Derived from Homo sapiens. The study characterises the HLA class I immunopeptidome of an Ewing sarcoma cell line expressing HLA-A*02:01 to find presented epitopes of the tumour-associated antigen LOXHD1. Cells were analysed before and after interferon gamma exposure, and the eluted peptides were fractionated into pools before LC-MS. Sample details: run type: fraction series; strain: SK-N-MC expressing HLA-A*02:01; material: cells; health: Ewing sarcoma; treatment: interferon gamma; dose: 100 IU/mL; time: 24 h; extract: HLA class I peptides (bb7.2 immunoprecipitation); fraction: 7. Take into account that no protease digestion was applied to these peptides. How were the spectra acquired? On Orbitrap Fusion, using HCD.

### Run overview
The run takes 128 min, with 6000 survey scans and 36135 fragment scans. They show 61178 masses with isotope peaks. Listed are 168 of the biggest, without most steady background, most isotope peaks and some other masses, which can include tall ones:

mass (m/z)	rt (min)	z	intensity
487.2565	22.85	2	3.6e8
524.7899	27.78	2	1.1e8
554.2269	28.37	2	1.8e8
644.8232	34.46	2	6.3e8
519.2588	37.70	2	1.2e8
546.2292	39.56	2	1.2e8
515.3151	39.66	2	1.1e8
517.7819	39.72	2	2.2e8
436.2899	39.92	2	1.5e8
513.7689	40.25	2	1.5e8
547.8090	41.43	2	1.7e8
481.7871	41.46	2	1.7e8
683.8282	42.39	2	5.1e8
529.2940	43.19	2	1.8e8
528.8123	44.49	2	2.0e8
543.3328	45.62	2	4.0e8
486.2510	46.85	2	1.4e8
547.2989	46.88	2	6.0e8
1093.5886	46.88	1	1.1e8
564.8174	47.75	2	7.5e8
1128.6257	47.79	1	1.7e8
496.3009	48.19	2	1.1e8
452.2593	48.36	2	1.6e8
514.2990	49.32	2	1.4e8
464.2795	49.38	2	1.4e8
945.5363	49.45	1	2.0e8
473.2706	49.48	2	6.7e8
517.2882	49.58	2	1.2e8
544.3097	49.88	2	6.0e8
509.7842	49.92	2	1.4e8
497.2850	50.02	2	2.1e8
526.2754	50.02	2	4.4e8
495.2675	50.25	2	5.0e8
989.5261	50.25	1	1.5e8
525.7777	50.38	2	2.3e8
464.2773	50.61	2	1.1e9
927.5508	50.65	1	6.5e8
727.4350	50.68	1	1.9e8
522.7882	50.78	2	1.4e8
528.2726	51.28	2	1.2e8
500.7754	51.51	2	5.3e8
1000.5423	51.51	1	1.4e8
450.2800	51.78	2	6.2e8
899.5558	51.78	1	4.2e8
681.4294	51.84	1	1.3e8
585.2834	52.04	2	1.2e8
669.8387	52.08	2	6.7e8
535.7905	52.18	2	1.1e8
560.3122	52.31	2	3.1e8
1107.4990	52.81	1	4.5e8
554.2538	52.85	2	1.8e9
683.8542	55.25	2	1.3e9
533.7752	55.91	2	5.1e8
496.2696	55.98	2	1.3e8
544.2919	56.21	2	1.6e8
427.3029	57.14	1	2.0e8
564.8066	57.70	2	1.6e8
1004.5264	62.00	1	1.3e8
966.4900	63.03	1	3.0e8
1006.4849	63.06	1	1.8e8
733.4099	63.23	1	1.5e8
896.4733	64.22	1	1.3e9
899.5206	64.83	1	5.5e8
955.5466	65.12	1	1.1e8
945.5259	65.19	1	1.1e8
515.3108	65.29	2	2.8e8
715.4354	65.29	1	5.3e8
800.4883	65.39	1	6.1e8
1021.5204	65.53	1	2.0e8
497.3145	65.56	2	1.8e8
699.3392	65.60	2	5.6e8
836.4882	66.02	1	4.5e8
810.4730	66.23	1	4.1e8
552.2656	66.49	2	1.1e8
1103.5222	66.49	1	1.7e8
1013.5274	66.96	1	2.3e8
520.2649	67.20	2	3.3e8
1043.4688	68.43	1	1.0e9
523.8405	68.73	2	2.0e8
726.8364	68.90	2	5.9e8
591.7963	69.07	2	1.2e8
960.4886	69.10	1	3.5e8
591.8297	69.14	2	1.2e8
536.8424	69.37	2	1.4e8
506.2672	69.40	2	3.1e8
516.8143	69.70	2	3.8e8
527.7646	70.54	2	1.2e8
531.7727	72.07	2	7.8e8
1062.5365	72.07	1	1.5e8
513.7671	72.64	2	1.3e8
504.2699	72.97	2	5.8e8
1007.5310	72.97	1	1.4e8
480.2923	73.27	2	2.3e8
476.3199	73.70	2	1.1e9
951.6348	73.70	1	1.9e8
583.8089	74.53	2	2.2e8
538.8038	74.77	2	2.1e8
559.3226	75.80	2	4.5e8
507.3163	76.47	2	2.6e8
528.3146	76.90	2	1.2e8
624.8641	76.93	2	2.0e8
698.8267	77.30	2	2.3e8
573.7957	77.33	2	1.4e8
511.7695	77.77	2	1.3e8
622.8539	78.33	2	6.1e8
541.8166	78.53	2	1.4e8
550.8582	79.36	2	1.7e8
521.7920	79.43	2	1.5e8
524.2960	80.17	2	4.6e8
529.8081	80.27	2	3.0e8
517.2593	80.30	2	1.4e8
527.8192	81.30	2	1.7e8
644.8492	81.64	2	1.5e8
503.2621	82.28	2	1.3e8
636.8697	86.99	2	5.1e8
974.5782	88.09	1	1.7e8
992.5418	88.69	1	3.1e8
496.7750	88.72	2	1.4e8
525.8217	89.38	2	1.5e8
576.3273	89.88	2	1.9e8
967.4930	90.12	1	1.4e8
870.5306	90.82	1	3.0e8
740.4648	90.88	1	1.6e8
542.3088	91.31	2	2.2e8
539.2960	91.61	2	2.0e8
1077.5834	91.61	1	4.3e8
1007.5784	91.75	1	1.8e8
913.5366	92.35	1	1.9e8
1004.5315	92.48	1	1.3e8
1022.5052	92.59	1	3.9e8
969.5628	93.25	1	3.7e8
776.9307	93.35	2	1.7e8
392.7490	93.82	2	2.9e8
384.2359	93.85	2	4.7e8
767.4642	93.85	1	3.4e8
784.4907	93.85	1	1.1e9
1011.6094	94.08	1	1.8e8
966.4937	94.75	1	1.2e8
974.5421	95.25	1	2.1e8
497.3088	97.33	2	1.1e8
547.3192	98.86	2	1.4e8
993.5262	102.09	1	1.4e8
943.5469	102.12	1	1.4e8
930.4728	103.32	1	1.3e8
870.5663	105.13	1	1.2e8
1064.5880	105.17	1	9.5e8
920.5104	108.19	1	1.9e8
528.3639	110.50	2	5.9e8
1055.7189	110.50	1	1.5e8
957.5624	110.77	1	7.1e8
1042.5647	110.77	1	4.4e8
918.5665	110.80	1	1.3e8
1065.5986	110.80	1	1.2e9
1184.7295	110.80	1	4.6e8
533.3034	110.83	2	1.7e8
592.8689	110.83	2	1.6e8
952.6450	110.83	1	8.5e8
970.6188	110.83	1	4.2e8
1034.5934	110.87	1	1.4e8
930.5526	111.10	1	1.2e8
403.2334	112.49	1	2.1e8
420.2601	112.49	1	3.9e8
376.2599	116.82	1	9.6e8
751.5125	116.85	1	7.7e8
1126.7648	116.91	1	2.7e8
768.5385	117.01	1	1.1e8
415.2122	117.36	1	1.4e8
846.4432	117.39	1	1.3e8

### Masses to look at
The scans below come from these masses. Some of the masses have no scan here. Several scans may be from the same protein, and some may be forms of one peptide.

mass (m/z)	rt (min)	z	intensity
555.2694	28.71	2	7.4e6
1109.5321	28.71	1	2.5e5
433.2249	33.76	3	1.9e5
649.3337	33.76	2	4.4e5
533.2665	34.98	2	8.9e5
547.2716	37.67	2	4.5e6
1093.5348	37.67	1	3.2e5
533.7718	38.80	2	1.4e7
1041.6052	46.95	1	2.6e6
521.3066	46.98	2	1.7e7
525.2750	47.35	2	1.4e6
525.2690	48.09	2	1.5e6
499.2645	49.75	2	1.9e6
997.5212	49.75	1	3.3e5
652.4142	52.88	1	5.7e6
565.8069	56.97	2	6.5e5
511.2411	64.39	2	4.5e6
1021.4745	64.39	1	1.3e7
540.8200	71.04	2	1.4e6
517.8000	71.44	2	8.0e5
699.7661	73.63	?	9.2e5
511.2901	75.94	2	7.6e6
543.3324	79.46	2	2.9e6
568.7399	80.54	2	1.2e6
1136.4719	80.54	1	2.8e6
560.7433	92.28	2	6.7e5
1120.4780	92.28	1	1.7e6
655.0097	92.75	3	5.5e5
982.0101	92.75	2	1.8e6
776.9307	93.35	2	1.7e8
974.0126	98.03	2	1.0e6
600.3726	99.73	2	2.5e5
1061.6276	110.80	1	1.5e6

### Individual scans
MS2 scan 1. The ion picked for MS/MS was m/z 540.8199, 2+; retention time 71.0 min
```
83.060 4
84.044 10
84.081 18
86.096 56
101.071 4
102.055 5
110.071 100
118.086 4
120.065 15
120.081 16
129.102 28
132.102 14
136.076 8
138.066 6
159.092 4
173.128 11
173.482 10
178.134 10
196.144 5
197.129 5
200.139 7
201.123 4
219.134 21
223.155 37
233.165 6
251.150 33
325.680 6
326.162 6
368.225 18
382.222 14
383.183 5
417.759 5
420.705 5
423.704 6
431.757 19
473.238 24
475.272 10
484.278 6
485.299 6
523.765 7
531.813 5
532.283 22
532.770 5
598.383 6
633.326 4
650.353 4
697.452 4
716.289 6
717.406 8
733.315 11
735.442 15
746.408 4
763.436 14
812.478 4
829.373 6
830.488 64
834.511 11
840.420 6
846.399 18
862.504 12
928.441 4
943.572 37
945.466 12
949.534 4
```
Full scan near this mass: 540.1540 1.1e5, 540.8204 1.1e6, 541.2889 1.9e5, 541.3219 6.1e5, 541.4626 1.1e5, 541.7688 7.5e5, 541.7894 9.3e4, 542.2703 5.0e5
Interpretation: HLWRGIVSI
Match probability: 99%
Assigned peaks: 110.07 H immonium; 830.49 y7; 86.10 L/I immonium; 943.57 y8; 223.16 a2; 251.15 b2; 219.13 y2; 431.76 b7^2; 735.44 a6; 763.44 b6; 382.22 b6^2; 132.10 y1; 862.50 b7; 834.51 a7; 475.27 b8^2; 325.68 b5^2; 531.81 prec-H2O^2; 201.12 y2-H2O; 812.48 y7-H2O; 159.09 W immonium; 746.41 b6-NH3; 633.33 b5-NH3; 650.35 b5; 949.53 b8

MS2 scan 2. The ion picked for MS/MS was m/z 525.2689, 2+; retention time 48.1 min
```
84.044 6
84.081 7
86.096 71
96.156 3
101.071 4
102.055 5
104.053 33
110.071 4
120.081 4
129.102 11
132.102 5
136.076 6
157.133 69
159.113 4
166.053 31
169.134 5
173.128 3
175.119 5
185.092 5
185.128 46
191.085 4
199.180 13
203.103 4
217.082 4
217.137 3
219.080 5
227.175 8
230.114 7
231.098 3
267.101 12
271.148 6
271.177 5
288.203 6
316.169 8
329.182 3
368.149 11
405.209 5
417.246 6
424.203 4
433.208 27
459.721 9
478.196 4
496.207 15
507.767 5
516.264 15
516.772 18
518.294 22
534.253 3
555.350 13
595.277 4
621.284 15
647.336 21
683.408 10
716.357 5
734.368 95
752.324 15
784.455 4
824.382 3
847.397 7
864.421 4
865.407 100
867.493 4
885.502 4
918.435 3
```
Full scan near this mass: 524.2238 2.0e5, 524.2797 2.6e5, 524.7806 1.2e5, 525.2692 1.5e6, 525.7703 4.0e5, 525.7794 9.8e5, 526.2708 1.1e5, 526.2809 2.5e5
Interpretation: ALMSETERI
Match probability: 99%
Assigned peaks: 865.41 y7; 734.37 y6; 86.10 L/I immonium; 157.13 a2; 185.13 b2; 104.05 M immonium; 433.21 y7^2; 518.29 y4; 647.34 y5; 516.26 prec-H2O^2; 459.72 b8^2; 316.17 b3; 847.40 y7-H2O; 288.20 y2; 84.04 E-H2O immonium; 417.25 y3; 132.10 y1; 716.36 y6-H2O; 102.06 E immonium; 219.08 internal MS; 271.18 y2-NH3; 424.20 y7-H2O^2; 191.09 internal MS-CO; 217.08 internal SE; 203.10 internal ET-CO; 918.44 b8; 231.10 internal ET

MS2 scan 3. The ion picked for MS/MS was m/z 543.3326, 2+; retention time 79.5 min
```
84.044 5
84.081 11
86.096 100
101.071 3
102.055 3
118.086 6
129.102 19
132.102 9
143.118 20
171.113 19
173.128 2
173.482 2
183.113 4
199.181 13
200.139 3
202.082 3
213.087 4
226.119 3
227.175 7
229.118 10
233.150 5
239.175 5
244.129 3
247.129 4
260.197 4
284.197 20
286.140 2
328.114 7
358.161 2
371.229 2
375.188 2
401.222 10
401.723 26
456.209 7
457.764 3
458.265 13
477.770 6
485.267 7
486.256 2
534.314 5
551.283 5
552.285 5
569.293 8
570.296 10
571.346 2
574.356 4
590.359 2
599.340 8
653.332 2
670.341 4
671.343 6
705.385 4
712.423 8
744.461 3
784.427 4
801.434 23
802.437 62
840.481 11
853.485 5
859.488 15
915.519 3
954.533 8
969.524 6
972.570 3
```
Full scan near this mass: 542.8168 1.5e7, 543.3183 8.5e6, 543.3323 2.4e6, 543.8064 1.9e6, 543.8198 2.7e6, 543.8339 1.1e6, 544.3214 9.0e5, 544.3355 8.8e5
Interpretation: ILDGISNIKL
Match probability: 99%
Assigned peaks: 86.10 L/I immonium; 859.49 y8; 199.18 a2; 84.08 K-NH3 immonium; 132.10 y1; 599.34 b6; 227.18 b2; 260.20 y2; 574.36 y5; 744.46 y7; 972.57 y9; 286.14 internal LDG; 571.35 a6

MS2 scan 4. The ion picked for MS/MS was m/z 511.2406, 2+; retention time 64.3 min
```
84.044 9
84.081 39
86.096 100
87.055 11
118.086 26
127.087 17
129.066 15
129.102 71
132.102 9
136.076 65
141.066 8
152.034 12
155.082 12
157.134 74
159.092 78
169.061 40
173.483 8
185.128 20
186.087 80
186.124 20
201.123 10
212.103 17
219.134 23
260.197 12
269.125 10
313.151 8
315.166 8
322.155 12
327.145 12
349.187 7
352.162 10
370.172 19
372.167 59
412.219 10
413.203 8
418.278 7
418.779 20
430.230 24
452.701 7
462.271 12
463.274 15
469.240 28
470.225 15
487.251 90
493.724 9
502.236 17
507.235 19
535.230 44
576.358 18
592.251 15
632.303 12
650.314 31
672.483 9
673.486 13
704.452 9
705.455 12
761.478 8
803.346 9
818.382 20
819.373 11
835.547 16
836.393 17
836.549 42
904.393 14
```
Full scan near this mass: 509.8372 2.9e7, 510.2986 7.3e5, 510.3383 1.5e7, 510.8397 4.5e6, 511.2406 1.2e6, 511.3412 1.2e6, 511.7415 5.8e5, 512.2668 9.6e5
Interpretation: GQWYGPNTV
Match probability: 99%
Assigned peaks: 487.25 y5; 186.09 b2; 159.09 W immonium; 136.08 Y immonium; 372.17 b3; 535.23 b4; 169.06 b2-NH3; 650.31 y6; 469.24 y5-H2O; 118.09 y1; 430.23 y4; 219.13 y2; 818.38 y7-H2O; 507.24 a4; 370.17 internal GPNT; 836.39 y7; 502.24 prec-H2O^2; 212.10 internal PN; 127.09 internal GP-CO; 470.23 y5-NH3; 592.25 b5; 904.39 b8; 632.30 y6-H2O; 155.08 internal GP; 819.37 y7-NH3; 87.06 N immonium; 201.12 y2-H2O; 412.22 y4-H2O; 269.13 internal GPN; 803.35 b7; 84.04 Q-NH3 immonium; 413.20 y4-NH3; 313.15 internal PNT; 315.17 y3-H2O

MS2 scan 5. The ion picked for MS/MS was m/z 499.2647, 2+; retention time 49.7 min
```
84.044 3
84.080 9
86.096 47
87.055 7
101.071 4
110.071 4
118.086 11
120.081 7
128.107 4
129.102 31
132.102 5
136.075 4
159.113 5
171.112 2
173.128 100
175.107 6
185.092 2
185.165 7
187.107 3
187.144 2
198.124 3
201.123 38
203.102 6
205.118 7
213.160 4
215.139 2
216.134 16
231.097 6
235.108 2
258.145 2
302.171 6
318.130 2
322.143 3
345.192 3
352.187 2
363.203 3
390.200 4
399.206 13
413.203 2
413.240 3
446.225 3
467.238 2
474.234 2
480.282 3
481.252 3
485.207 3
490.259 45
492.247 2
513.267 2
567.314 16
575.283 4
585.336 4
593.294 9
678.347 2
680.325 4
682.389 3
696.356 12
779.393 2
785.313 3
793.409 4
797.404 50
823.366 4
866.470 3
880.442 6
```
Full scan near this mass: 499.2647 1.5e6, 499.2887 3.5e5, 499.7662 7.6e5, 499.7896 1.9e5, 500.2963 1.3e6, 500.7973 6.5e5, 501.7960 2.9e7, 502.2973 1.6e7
Interpretation: SLTESKFSV
Match probability: 99%
Assigned peaks: 173.13 a2; 797.40 y7; 86.10 L/I immonium; 490.26 prec-H2O^2; 201.12 b2; 216.13 internal SK; 567.31 y5; 399.21 y7^2; 696.36 y6; 118.09 y1; 84.08 K-NH3 immonium; 205.12 y2; 120.08 F immonium; 231.10 internal TE; 302.17 b3; 880.44 b8; 203.10 internal TE-CO; 793.41 b7; 390.20 y7-H2O^2; 480.28 y4; 446.23 internal TESK; 84.04 E-H2O immonium; 363.20 internal SKF; 198.12 internal SK-H2O; 187.11 y2-H2O; 345.19 internal SKF-H2O; 215.14 internal LT; 413.20 b4-H2O; 235.11 internal FS; 492.25 internal ESKF; 779.39 y7-H2O; 678.35 y6-H2O; 318.13 internal TES; 187.14 internal LT-CO; 352.19 y3
Another precursor seems to contribute: TVIRDPPSI/2 at m/z 499.29, with 132.10 y1; 413.24 y4; 585.34 b5; 682.39 b6; 866.47 b8

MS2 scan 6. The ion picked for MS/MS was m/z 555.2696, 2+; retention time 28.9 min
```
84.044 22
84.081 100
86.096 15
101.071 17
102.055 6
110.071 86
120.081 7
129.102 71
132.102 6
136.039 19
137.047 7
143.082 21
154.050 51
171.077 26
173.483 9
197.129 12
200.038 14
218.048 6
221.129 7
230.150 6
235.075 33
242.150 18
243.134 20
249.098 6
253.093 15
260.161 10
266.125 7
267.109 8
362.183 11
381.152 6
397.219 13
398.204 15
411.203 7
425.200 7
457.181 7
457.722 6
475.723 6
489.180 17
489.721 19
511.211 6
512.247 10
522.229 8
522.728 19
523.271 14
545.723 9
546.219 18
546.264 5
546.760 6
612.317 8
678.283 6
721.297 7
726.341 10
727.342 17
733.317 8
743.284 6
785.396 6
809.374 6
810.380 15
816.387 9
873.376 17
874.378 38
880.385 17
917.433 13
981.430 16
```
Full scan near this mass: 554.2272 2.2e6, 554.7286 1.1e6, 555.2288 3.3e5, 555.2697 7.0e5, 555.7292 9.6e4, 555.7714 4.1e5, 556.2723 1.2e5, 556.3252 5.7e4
Interpretation: KTFSTM(+15.99)HEL
Match probability: 99%
Assigned peaks: 84.08 K-NH3 immonium; 110.07 H immonium; 84.04 E-H2O immonium; 243.13 y2-H2O; 489.72 b8^2; 880.39 y7; 981.43 y8; 398.20 y3; 86.10 L/I immonium; 523.27 prec-CH4SO^2; 917.43 y8-CH4SO; 816.39 y7-CH4SO; 733.32 y6; 425.20 b7^2; 120.08 F immonium; 102.06 E immonium; 132.10 y1; 230.15 b2; 785.40 b7-CH4SO; 546.76 prec-NH3^2; 546.26 prec-H2O^2

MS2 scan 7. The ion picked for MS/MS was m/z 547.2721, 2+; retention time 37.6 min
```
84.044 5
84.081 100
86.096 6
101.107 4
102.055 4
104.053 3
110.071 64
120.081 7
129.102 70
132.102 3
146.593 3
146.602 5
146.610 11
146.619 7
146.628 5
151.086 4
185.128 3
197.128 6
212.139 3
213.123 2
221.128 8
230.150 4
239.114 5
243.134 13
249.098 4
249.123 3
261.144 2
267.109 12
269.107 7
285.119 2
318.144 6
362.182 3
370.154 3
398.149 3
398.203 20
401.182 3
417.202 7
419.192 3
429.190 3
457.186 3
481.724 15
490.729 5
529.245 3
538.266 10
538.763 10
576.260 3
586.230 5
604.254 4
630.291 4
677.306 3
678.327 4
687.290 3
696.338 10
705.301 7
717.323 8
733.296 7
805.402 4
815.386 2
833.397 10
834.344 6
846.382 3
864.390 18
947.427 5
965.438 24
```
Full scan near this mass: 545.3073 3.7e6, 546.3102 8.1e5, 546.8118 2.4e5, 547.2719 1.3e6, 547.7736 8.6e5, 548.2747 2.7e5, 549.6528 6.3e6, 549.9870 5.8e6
Against scan 6, the neutral mass is about 15.99 Da lighter. Shared peaks include scan 6's b2, y1 and y3. Moved by the same mass, divided by the ion's charge: that scan's b7^2 to 417.20, b8^2 to 481.72, y6 to 717.32, y7 to 864.39, y8 to 965.44.
Interpretation: KTFSTMHEL
Match probability: 99%
Assigned peaks: 84.08 K-NH3 immonium; 110.07 H immonium; 965.44 y8; 398.20 y3; 864.39 y7; 481.72 b8^2; 243.13 y2-H2O; 267.11 internal HE; 538.76 prec-NH3^2; 696.34 b6; 538.27 prec-H2O^2; 833.40 b7; 717.32 y6; 221.13 internal TF-CO; 417.20 b7^2; 269.11 internal MH; 120.08 F immonium; 86.10 L/I immonium; 947.43 y8-H2O; 84.04 E-H2O immonium; 239.11 internal HE-CO; 101.11 a1; 249.10 internal HE-H2O; 678.33 b6-H2O; 102.06 E immonium; 230.15 b2; 805.40 a7; 630.29 y5; 249.12 internal TF; 457.19 internal STMH; 212.14 b2-H2O; 132.10 y1; 529.25 y4; 104.05 M immonium; 398.15 internal MHE; 370.15 internal TMH; 846.38 y7-H2O; 213.12 b2-NH3; 815.39 b7-H2O; 261.14 y2

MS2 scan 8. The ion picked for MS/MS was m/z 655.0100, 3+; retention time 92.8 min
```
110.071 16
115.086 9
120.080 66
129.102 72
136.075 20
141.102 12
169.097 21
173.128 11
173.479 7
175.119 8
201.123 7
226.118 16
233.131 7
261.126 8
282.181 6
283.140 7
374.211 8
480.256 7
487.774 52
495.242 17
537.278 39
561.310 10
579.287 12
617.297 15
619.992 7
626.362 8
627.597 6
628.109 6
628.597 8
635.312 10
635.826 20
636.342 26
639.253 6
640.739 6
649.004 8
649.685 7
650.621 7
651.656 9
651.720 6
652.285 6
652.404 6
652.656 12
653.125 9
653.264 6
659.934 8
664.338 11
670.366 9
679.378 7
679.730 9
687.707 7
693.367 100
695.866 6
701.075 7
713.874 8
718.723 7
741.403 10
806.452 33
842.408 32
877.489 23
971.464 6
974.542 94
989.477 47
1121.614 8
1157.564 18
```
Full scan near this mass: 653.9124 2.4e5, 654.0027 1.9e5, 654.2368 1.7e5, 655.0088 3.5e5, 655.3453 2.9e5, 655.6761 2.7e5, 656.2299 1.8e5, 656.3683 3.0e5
Interpretation: M(+15.99)LLDAGPQFPAIGVGSFAR
Match probability: 99%
Assigned peaks: 693.37 y7; 974.54 y10; 120.08 F immonium; 487.77 y10^2; 989.48 b9; 537.28 y5; 806.45 y8; 842.41 b8; 636.34 y6; 877.49 y9; 169.10 internal PA; 1157.56 b11; 226.12 internal PQ; 617.30 b6; 141.10 internal PA-CO; 561.31 y11^2; 649.00 prec-H2O^3; 374.21 b3; 175.12 y1; 261.13 b2; 1121.61 y11; 233.13 a2; 480.26 y4; 283.14 internal GPQ; 282.18 internal PAI; 971.46 b9-H2O

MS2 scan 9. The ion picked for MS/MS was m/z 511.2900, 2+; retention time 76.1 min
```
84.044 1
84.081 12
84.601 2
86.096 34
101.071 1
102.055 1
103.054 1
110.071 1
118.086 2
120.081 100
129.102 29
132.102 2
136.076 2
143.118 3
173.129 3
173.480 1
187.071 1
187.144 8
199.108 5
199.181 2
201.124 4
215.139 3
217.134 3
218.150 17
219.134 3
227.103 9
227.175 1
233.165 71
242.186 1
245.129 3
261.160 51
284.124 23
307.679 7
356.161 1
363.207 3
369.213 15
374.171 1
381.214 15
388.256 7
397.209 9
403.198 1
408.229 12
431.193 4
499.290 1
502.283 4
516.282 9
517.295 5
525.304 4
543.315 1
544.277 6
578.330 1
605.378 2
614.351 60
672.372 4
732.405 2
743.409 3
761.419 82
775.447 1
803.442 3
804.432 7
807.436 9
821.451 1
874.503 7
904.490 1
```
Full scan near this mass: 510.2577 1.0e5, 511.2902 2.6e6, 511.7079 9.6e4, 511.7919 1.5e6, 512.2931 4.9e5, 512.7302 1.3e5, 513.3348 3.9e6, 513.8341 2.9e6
Interpretation: FLFPEGIKA
Match probability: 99%
Assigned peaks: 120.08 F immonium; 761.42 y7; 233.17 a2; 614.35 y6; 261.16 b2; 86.10 L/I immonium; 284.12 internal PEG; 218.15 y2; 381.21 y7^2; 84.08 K-NH3 immonium; 408.23 b3; 227.10 internal PE; 397.21 internal PEGI; 804.43 b7; 388.26 y4; 874.50 y8; 307.68 y6^2; 199.11 internal PE-CO; 517.30 y5; 431.19 internal FPEG; 502.28 prec-H2O^2; 201.12 y2-NH3; 525.30 internal PEGIK; 217.13 internal FP-CO; 245.13 internal FP; 743.41 y7-H2O; 374.17 internal FPE; 187.07 internal EG; 356.16 internal FPE-H2O; 242.19 internal IK; 84.04 E-H2O immonium; 102.06 E immonium; 499.29 y5-H2O

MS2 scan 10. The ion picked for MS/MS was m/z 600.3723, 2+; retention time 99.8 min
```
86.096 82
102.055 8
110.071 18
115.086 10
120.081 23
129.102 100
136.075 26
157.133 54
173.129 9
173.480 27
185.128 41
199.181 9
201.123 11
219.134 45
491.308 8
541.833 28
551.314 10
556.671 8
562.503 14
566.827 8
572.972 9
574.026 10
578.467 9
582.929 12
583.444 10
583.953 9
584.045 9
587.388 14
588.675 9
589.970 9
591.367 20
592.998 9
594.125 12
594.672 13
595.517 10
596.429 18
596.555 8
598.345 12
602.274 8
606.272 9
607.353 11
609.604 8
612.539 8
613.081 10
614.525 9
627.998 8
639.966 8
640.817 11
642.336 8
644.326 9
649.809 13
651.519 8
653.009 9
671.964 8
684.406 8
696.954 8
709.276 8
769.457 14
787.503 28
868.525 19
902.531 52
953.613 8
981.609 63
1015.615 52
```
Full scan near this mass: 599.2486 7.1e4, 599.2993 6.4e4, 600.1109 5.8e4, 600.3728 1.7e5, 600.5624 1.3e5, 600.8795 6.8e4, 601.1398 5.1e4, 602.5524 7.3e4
Interpretation: ALLDSLRVLTV
Match probability: 99%
Assigned peaks: 86.10 L/I immonium; 981.61 b9; 157.13 a2; 902.53 y8; 1015.62 y9; 219.13 y2; 185.13 b2; 541.83 b10^2; 787.50 y7; 591.37 prec-H2O^2; 868.53 b8; 769.46 b7; 587.39 y5; 201.12 y2-H2O; 953.61 a9; 491.31 b9^2

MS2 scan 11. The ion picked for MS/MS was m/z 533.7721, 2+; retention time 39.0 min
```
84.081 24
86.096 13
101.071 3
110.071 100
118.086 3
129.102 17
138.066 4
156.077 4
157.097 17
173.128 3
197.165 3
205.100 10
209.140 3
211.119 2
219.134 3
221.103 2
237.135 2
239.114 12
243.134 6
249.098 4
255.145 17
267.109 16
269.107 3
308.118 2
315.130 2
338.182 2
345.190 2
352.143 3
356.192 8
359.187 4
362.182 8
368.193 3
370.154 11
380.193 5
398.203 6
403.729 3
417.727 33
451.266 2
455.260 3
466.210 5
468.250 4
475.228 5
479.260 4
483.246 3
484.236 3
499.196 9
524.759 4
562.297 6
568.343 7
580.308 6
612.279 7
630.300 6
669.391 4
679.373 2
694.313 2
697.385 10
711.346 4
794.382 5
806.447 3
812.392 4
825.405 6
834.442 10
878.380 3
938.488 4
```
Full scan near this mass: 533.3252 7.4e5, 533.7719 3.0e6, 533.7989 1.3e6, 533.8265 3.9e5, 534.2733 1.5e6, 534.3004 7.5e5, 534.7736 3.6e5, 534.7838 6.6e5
Interpretation: TMHELVTHV
Match probability: 99%
Assigned peaks: 110.07 H immonium; 417.73 y7^2; 255.15 y2; 267.11 internal HE; 86.10 L/I immonium; 239.11 internal TH; 370.15 b3; 205.10 a2; 834.44 y7; 697.39 y6; 499.20 b4; 356.19 y3; 362.18 internal HEL-H2O; 568.34 y5; 612.28 b5; 243.13 internal EL; 380.19 internal HEL; 794.38 b7-H2O; 475.23 b8^2; 812.39 b7; 711.35 b6; 249.10 internal HE-H2O; 524.76 prec-H2O^2; 479.26 internal HELV; 455.26 y4; 269.11 internal MH; 352.14 b3-H2O; 483.25 y8^2; 118.09 y1; 237.14 y2-H2O; 679.37 y6-H2O; 221.10 internal TH-H2O; 338.18 y3-H2O; 211.12 internal TH-CO; 451.27 internal LVTH

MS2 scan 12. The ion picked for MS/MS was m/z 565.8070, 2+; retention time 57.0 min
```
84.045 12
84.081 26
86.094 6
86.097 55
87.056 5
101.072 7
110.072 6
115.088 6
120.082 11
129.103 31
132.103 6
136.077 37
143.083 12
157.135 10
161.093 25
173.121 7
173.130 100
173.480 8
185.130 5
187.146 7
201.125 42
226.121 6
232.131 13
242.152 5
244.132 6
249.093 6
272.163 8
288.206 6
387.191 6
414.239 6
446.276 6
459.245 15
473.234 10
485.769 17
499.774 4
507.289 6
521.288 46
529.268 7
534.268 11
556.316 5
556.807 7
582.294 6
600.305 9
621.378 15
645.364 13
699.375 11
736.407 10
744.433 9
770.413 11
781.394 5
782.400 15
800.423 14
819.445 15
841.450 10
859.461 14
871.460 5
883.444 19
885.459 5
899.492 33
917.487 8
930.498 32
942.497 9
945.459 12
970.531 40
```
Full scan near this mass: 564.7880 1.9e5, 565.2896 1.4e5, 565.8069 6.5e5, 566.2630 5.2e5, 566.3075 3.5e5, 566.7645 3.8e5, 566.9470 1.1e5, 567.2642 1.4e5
Interpretation: SLADVDKAVAAA
Match probability: 99%
Assigned peaks: 173.13 a2; 86.10 L/I immonium; 521.29 b11^2; 201.13 b2; 970.53 b10; 899.49 b9; 930.50 y10; 84.08 K-NH3 immonium; 161.09 y2; 485.77 b10^2; 859.46 y9; 800.42 b8; 232.13 y3; 645.36 y7; 143.08 y2-H2O; 157.14 internal LA-CO; 841.45 y9-H2O; 744.43 y8; 272.16 b3; 556.81 prec-H2O^2; 387.19 b4; 244.13 internal DK; 414.24 internal VDKA; 185.13 internal LA; 242.15 internal AVA

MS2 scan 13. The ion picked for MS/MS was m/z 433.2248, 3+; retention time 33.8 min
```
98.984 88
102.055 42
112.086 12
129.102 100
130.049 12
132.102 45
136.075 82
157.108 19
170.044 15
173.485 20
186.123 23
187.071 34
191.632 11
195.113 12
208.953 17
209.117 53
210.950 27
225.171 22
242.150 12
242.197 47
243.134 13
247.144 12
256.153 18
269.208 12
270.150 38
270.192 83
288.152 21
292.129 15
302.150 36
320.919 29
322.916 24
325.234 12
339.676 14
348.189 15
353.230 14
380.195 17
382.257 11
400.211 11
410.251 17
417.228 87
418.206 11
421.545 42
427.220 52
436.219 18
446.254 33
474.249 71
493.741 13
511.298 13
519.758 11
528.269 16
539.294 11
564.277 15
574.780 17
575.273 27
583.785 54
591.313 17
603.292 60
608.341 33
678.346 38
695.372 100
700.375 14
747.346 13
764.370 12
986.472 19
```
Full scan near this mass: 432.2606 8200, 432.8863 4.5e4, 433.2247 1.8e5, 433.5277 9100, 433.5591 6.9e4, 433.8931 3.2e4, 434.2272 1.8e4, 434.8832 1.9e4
Interpretation: RIM(+15.99)GESGKYQL
Match probability: 99%
Assigned peaks: 695.37 y6; 417.23 b3; 270.19 b2; 136.08 Y immonium; 474.25 b4; 603.29 b5; 583.79 b10^2; 209.12 b3^2; 427.22 prec-H2O^3; 242.20 a2; 132.10 y1; 102.06 E immonium; 678.35 y6-NH3; 302.15 b5^2; 187.07 internal GE; 446.25 a4; 608.34 y5; 575.27 b10-NH3^2; 186.12 internal GK; 436.22 internal SGKY; 410.25 b4-CH4SO; 591.31 y5-NH3; 574.78 b10-H2O^2; 292.13 internal YQ; 348.19 y6^2; 353.23 b3-CH4SO; 339.68 y6-NH3^2; 243.13 y2-NH3; 747.35 b7; 242.15 y2-H2O; 112.09 R-NH3 immonium; 519.76 b9^2; 539.29 b5-CH4SO

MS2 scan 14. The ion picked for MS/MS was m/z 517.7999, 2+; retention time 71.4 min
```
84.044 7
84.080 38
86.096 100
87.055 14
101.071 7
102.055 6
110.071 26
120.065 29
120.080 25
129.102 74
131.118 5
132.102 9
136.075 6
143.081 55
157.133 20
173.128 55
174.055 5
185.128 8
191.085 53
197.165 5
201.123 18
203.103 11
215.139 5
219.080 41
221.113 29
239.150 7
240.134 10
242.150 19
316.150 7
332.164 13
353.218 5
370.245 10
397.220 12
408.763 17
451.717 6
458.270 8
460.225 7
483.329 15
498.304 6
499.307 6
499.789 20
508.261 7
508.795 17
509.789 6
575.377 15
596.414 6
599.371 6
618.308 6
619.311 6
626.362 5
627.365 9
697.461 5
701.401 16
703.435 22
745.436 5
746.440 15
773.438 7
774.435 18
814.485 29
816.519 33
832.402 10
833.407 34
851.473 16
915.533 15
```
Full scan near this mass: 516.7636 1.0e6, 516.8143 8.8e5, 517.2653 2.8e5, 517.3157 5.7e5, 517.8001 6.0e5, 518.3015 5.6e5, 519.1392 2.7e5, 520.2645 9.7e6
Interpretation: SMLQKILTT
Match probability: 99%
Assigned peaks: 86.10 L/I immonium; 191.09 a2; 219.08 b2; 84.08 K-NH3 immonium; 816.52 y7; 120.07 y1; 221.11 y2; 814.49 b7; 703.44 y6; 242.15 internal LQ; 408.76 y7^2; 508.80 prec-H2O^2; 701.40 b6; 575.38 y5; 483.33 internal LQKI; 915.53 b8; 332.16 b3; 203.10 y2-H2O; 370.25 internal LQK; 458.27 b8^2; 101.07 Q immonium; 84.04 Q-NH3 immonium; 460.23 b4; 102.06 y1-H2O; 215.14 internal LT

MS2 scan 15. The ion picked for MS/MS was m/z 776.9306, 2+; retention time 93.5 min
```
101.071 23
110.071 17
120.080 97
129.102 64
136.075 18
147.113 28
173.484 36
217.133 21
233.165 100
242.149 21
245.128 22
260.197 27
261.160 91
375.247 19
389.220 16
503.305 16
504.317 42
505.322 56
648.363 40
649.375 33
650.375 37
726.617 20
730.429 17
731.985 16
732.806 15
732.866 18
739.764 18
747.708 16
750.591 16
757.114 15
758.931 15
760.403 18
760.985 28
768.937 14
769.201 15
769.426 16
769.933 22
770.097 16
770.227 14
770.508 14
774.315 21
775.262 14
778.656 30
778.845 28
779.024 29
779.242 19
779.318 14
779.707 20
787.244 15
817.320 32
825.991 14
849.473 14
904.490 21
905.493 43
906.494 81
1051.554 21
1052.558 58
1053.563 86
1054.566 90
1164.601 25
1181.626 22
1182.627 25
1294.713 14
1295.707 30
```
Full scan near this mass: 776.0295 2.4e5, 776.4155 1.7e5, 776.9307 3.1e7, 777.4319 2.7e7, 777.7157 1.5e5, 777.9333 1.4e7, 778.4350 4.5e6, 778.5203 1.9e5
Interpretation: not identified

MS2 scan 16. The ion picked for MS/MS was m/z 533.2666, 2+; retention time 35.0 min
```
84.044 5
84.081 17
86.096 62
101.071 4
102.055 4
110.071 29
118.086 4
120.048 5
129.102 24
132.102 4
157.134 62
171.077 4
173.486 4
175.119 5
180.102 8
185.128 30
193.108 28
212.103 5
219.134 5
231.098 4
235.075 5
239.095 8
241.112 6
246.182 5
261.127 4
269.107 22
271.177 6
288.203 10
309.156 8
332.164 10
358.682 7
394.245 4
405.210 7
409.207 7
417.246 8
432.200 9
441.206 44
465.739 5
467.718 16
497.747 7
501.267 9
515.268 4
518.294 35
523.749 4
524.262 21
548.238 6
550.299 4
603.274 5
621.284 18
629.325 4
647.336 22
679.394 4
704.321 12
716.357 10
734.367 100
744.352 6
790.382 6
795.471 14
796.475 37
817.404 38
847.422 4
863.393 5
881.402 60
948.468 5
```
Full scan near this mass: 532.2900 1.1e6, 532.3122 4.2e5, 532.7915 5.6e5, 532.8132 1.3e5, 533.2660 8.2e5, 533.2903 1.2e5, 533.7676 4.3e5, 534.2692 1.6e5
Relative to scan 2, this peptide measures about 16.00 Da heavier. Shared peaks include that scan's b2, y1, y2, y3, y4, y5 and y6. Shifted by that mass, divided by the ion's charge: scan 2's b3 to 332.16, b8^2 to 467.72, y7 to 881.40, y7^2 to 441.21.
Interpretation: ALM(+15.99)SETERI
Match probability: 99%
Assigned peaks: 734.37 y6; 86.10 L/I immonium; 157.13 a2; 881.40 y7; 441.21 y7^2; 817.40 y7-CH4SO; 518.29 y4; 185.13 b2; 647.34 y5; 524.26 prec-H2O^2; 467.72 b8^2; 288.20 y2; 332.16 b3; 716.36 y6-H2O; 501.27 y4-NH3; 432.20 y7-H2O^2; 417.25 y3; 358.68 y6-H2O^2; 497.75 y8^2; 409.21 y7-CH4SO^2; 271.18 y2-NH3; 548.24 b5; 84.04 E-H2O immonium; 235.08 internal M(+15.99)S; 863.39 y7-H2O; 102.06 E immonium; 132.10 y1; 629.33 y5-H2O; 261.13 internal LM(+15.99); 231.10 internal ET

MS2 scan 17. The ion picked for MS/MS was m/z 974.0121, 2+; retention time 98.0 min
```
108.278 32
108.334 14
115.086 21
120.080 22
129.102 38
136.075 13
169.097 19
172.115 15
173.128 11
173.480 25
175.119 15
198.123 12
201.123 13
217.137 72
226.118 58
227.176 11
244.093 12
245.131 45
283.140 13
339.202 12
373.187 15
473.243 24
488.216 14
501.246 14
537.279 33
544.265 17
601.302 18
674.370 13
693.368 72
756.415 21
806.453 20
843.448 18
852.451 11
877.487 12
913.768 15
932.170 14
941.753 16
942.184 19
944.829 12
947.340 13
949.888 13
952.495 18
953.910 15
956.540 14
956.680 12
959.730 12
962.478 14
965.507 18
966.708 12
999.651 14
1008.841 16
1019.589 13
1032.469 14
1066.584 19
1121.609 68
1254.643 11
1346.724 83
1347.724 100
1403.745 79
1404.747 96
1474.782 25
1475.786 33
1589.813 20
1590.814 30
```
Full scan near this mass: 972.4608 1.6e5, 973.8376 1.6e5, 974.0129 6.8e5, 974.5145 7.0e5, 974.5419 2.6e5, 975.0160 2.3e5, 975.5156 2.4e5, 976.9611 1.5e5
Relative to scan 8, this peptide measures about 16.00 Da lighter. The peaks in common include that scan's y1, y5, y7, y8, y9 and y11. Moved by the same mass: that scan's b2 to 245.13, b6 to 601.30.
Interpretation: MLLDAGPQFPAIGVGSFAR
Match probability: 99%
Assigned peaks: 1347.72 y13 isotope; 1404.75 y14 isotope; 1346.72 y13; 1403.75 y14; 217.14 a2; 693.37 y7; 1121.61 y11; 226.12 internal PQ; 245.13 b2; 1475.79 y15 isotope; 537.28 y5; 1590.81 y16 isotope; 1474.78 y15; 473.24 b4; 120.08 F immonium; 806.45 y8; 1589.81 y16; 169.10 internal PA; 965.51 prec-NH3^2; 601.30 b6; 373.19 internal PQF; 175.12 y1; 956.54 y10-H2O; 283.14 internal GPQ; 877.49 y9; 339.20 internal PAIG; 198.12 internal PQ-CO; 244.09 internal DAG; 227.18 internal LL

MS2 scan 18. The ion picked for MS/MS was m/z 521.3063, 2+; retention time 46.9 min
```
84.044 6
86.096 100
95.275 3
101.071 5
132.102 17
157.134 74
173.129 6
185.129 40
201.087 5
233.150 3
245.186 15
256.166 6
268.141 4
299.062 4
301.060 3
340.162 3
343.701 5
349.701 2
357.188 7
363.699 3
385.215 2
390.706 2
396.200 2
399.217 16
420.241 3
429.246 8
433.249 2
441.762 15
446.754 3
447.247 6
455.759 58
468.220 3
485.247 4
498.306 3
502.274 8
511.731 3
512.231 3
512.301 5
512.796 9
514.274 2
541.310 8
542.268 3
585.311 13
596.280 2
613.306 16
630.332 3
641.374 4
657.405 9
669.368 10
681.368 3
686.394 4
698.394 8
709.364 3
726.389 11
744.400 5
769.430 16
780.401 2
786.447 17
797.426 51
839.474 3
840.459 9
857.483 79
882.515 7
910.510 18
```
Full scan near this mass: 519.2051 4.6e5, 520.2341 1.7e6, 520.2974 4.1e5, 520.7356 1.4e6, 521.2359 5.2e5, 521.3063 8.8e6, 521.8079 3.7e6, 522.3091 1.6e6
Interpretation: ALAERQQLI
Match probability: 99%
Assigned peaks: 86.10 L/I immonium; 857.48 y7; 157.13 a2; 455.76 b8^2; 797.43 b7; 185.13 b2; 910.51 b8; 132.10 y1; 786.45 y6; 399.22 b7^2; 769.43 a7; 245.19 y2; 669.37 b6; 512.80 prec-NH3^2; 657.41 y5; 840.46 y7-NH3; 541.31 b5; 429.25 y7^2; 357.19 internal AER; 882.52 a8; 256.17 b3; 84.04 E-H2O immonium; 447.25 b8-NH3^2; 512.30 prec-H2O^2; 101.07 Q immonium; 201.09 internal AE; 485.25 internal AERQ; 641.37 a6; 446.75 b8-H2O^2; 839.47 y7-H2O; 420.24 y7-H2O^2; 542.27 internal ERQQ; 780.40 b7-NH3; 390.71 b7-NH3^2

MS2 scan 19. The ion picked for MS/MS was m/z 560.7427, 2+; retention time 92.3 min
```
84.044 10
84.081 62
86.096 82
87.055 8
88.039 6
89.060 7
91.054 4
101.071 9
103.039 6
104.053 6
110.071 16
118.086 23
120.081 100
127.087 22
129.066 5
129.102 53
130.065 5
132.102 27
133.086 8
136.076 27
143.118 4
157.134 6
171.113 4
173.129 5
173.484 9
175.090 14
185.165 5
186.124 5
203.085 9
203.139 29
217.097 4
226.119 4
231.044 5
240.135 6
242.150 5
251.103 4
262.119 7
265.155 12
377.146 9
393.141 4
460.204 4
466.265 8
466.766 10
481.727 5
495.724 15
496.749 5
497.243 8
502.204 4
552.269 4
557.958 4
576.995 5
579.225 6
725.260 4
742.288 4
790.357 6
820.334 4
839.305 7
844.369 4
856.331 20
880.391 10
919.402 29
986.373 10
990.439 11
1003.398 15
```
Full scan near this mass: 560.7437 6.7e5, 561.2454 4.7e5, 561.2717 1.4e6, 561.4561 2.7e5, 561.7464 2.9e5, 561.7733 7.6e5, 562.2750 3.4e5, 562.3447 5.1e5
Interpretation: AMFNDYNFV
Match probability: 98%
Assigned peaks: 120.08 F immonium; 136.08 Y immonium; 118.09 y1; 856.33 b7; 1003.40 b8; 175.09 a2; 265.16 y2; 986.37 b8-NH3; 377.15 internal FND; 203.09 b2; 87.06 N immonium; 839.31 b7-NH3; 579.23 b5; 104.05 M immonium; 88.04 D immonium; 393.14 internal NDY; 742.29 b6; 725.26 b6-NH3

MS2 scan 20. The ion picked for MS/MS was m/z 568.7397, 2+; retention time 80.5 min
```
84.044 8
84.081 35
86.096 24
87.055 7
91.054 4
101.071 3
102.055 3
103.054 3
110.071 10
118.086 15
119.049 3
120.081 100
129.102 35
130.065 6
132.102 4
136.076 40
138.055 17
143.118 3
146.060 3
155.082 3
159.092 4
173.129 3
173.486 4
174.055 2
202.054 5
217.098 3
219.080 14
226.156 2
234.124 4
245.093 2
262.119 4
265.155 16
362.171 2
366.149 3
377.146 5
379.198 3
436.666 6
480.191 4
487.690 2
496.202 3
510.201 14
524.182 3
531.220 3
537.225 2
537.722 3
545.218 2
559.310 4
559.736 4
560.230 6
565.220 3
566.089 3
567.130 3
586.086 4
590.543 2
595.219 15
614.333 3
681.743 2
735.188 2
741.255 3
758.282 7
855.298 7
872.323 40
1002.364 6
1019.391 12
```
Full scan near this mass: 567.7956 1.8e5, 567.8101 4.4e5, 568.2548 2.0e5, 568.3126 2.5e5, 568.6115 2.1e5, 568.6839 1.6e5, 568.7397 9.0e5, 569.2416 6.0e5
Against scan 19, this peptide measures about 15.99 Da heavier. The peaks in common include that scan's y1 and y2. Moved by the same mass: scan 19's b2 to 219.08, b5 to 595.22, b6 to 758.28, b7 to 872.32, b8 to 1019.39.
Interpretation: AM(+15.99)FNDYNFV
Match probability: 99%
Assigned peaks: 120.08 F immonium; 872.32 b7; 136.08 Y immonium; 265.16 y2; 595.22 b5; 118.09 y1; 219.08 b2; 1019.39 b8; 758.28 b6; 855.30 b7-NH3; 87.06 N immonium; 560.23 prec-NH3^2; 1002.36 b8-NH3; 377.15 internal FND; 262.12 internal FN; 480.19 b4; 234.12 internal FN-CO; 559.74 prec-H2O^2; 366.15 b3; 741.26 b6-NH3; 155.08 b2-CH4SO; 524.18 internal M(+15.99)FND; 531.22 b5-CH4SO; 379.20 y3; 362.17 y3-NH3

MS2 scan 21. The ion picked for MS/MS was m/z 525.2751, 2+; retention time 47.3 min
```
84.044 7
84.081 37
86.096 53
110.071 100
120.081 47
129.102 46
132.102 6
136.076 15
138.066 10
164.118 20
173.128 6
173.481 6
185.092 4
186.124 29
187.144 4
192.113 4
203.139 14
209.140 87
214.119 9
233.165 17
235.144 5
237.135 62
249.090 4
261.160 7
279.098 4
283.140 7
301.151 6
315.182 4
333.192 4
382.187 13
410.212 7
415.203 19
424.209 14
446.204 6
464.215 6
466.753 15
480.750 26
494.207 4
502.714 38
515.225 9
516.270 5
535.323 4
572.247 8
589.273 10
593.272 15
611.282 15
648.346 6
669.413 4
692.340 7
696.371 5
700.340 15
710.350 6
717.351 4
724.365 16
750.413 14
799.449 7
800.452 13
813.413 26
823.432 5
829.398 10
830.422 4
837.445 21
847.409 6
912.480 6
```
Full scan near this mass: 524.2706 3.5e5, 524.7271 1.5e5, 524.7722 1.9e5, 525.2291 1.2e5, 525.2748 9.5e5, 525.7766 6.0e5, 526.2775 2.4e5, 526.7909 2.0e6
Interpretation: HVYDGKFLA
Match probability: 99%
Assigned peaks: 110.07 H immonium; 209.14 a2; 237.14 b2; 86.10 L/I immonium; 120.08 F immonium; 84.08 K-NH3 immonium; 186.12 internal GK; 480.75 b8^2; 813.41 y7; 415.20 b7-H2O^2; 233.17 internal FL-CO; 136.08 Y immonium; 700.34 b6; 203.14 y2; 424.21 b7^2; 382.19 b3-H2O; 829.40 b7-H2O; 515.23 b4; 572.25 b5; 261.16 internal FL; 912.48 y8; 464.22 internal YDGK; 847.41 b7; 301.15 internal DGK; 516.27 prec-H2O^2; 535.32 y5; 279.10 internal YD; 333.19 internal GKF

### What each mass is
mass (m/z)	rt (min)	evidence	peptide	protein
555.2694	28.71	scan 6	KTFSTM(+15.99)HEL	ZIC2 (or a close relative)
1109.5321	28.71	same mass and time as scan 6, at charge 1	KTFSTM(+15.99)HEL	ZIC2 (or a close relative)
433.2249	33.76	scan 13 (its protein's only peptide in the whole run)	RIM(+15.99)GESGKYQL	PARD3 (rests on one peptide)
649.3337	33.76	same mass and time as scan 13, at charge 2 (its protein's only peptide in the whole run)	RIM(+15.99)GESGKYQL	PARD3 (rests on one peptide)
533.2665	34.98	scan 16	ALM(+15.99)SETERI	JAK2
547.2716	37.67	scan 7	KTFSTMHEL	ZIC2 (or a close relative)
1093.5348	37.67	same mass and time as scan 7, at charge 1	KTFSTMHEL	ZIC2 (or a close relative)
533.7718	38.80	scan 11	TMHELVTHV	ZIC2 (or a close relative)
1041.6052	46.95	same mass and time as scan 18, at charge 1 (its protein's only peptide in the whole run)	ALAERQQLI	RBM5 (rests on one peptide)
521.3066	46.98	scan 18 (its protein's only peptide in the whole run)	ALAERQQLI	RBM5 (rests on one peptide)
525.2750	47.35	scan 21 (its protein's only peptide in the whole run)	HVYDGKFLA	BCHE (rests on one peptide)
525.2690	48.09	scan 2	ALMSETERI	JAK2
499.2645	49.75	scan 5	SLTESKFSV	JAK2
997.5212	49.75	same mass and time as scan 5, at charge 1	SLTESKFSV	JAK2
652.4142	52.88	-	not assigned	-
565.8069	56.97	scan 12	SLADVDKAVAAA	ALDH1L2
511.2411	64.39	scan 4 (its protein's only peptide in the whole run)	GQWYGPNTV	ATG4B (rests on one peptide)
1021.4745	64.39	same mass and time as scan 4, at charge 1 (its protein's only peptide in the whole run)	GQWYGPNTV	ATG4B (rests on one peptide)
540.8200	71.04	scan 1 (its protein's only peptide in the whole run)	HLWRGIVSI	MCTP1 (rests on one peptide)
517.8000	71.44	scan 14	SMLQKILTT	NR0B1
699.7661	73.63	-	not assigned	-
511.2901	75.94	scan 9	FLFPEGIKA	ALDH1L2
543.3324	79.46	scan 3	ILDGISNIKL	TGS1
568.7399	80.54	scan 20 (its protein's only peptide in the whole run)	AM(+15.99)FNDYNFV	AMD1 (rests on one peptide)
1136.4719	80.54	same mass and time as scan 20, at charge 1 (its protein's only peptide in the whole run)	AM(+15.99)FNDYNFV	AMD1 (rests on one peptide)
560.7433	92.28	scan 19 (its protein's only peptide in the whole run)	AMFNDYNFV	AMD1 (rests on one peptide)
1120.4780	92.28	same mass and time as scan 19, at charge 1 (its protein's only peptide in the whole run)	AMFNDYNFV	AMD1 (rests on one peptide)
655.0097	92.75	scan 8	M(+15.99)LLDAGPQFPAIGVGSFAR	ZIC2
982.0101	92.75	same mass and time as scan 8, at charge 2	M(+15.99)LLDAGPQFPAIGVGSFAR	ZIC2
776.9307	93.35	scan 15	not assigned	-
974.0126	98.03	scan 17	MLLDAGPQFPAIGVGSFAR	ZIC2
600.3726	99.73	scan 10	ALLDSLRVLTV	WDFY3
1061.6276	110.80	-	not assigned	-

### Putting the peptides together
- Scans 2, 5 and 16: 2 peptides of Tyrosine-protein kinase JAK2 (JAK2, O60674). These scans cover residues 86-94 and 1025-1033 of its 1132 residues.
- Scans 6, 7, 8, 11 and 17: 3 peptides of Zinc finger protein ZIC 2 (ZIC2, O95409). These scans cover residues 1-19 and 275-287 of its 532 residues. 2 of the peptides could also come from a close relative.
- Scans 9 and 12: 2 peptides of Mitochondrial 10-formyltetrahydrofolate dehydrogenase (ALDH1L2, Q3SY69). These scans cover residues 189-197 and 478-489 of its 923 residues.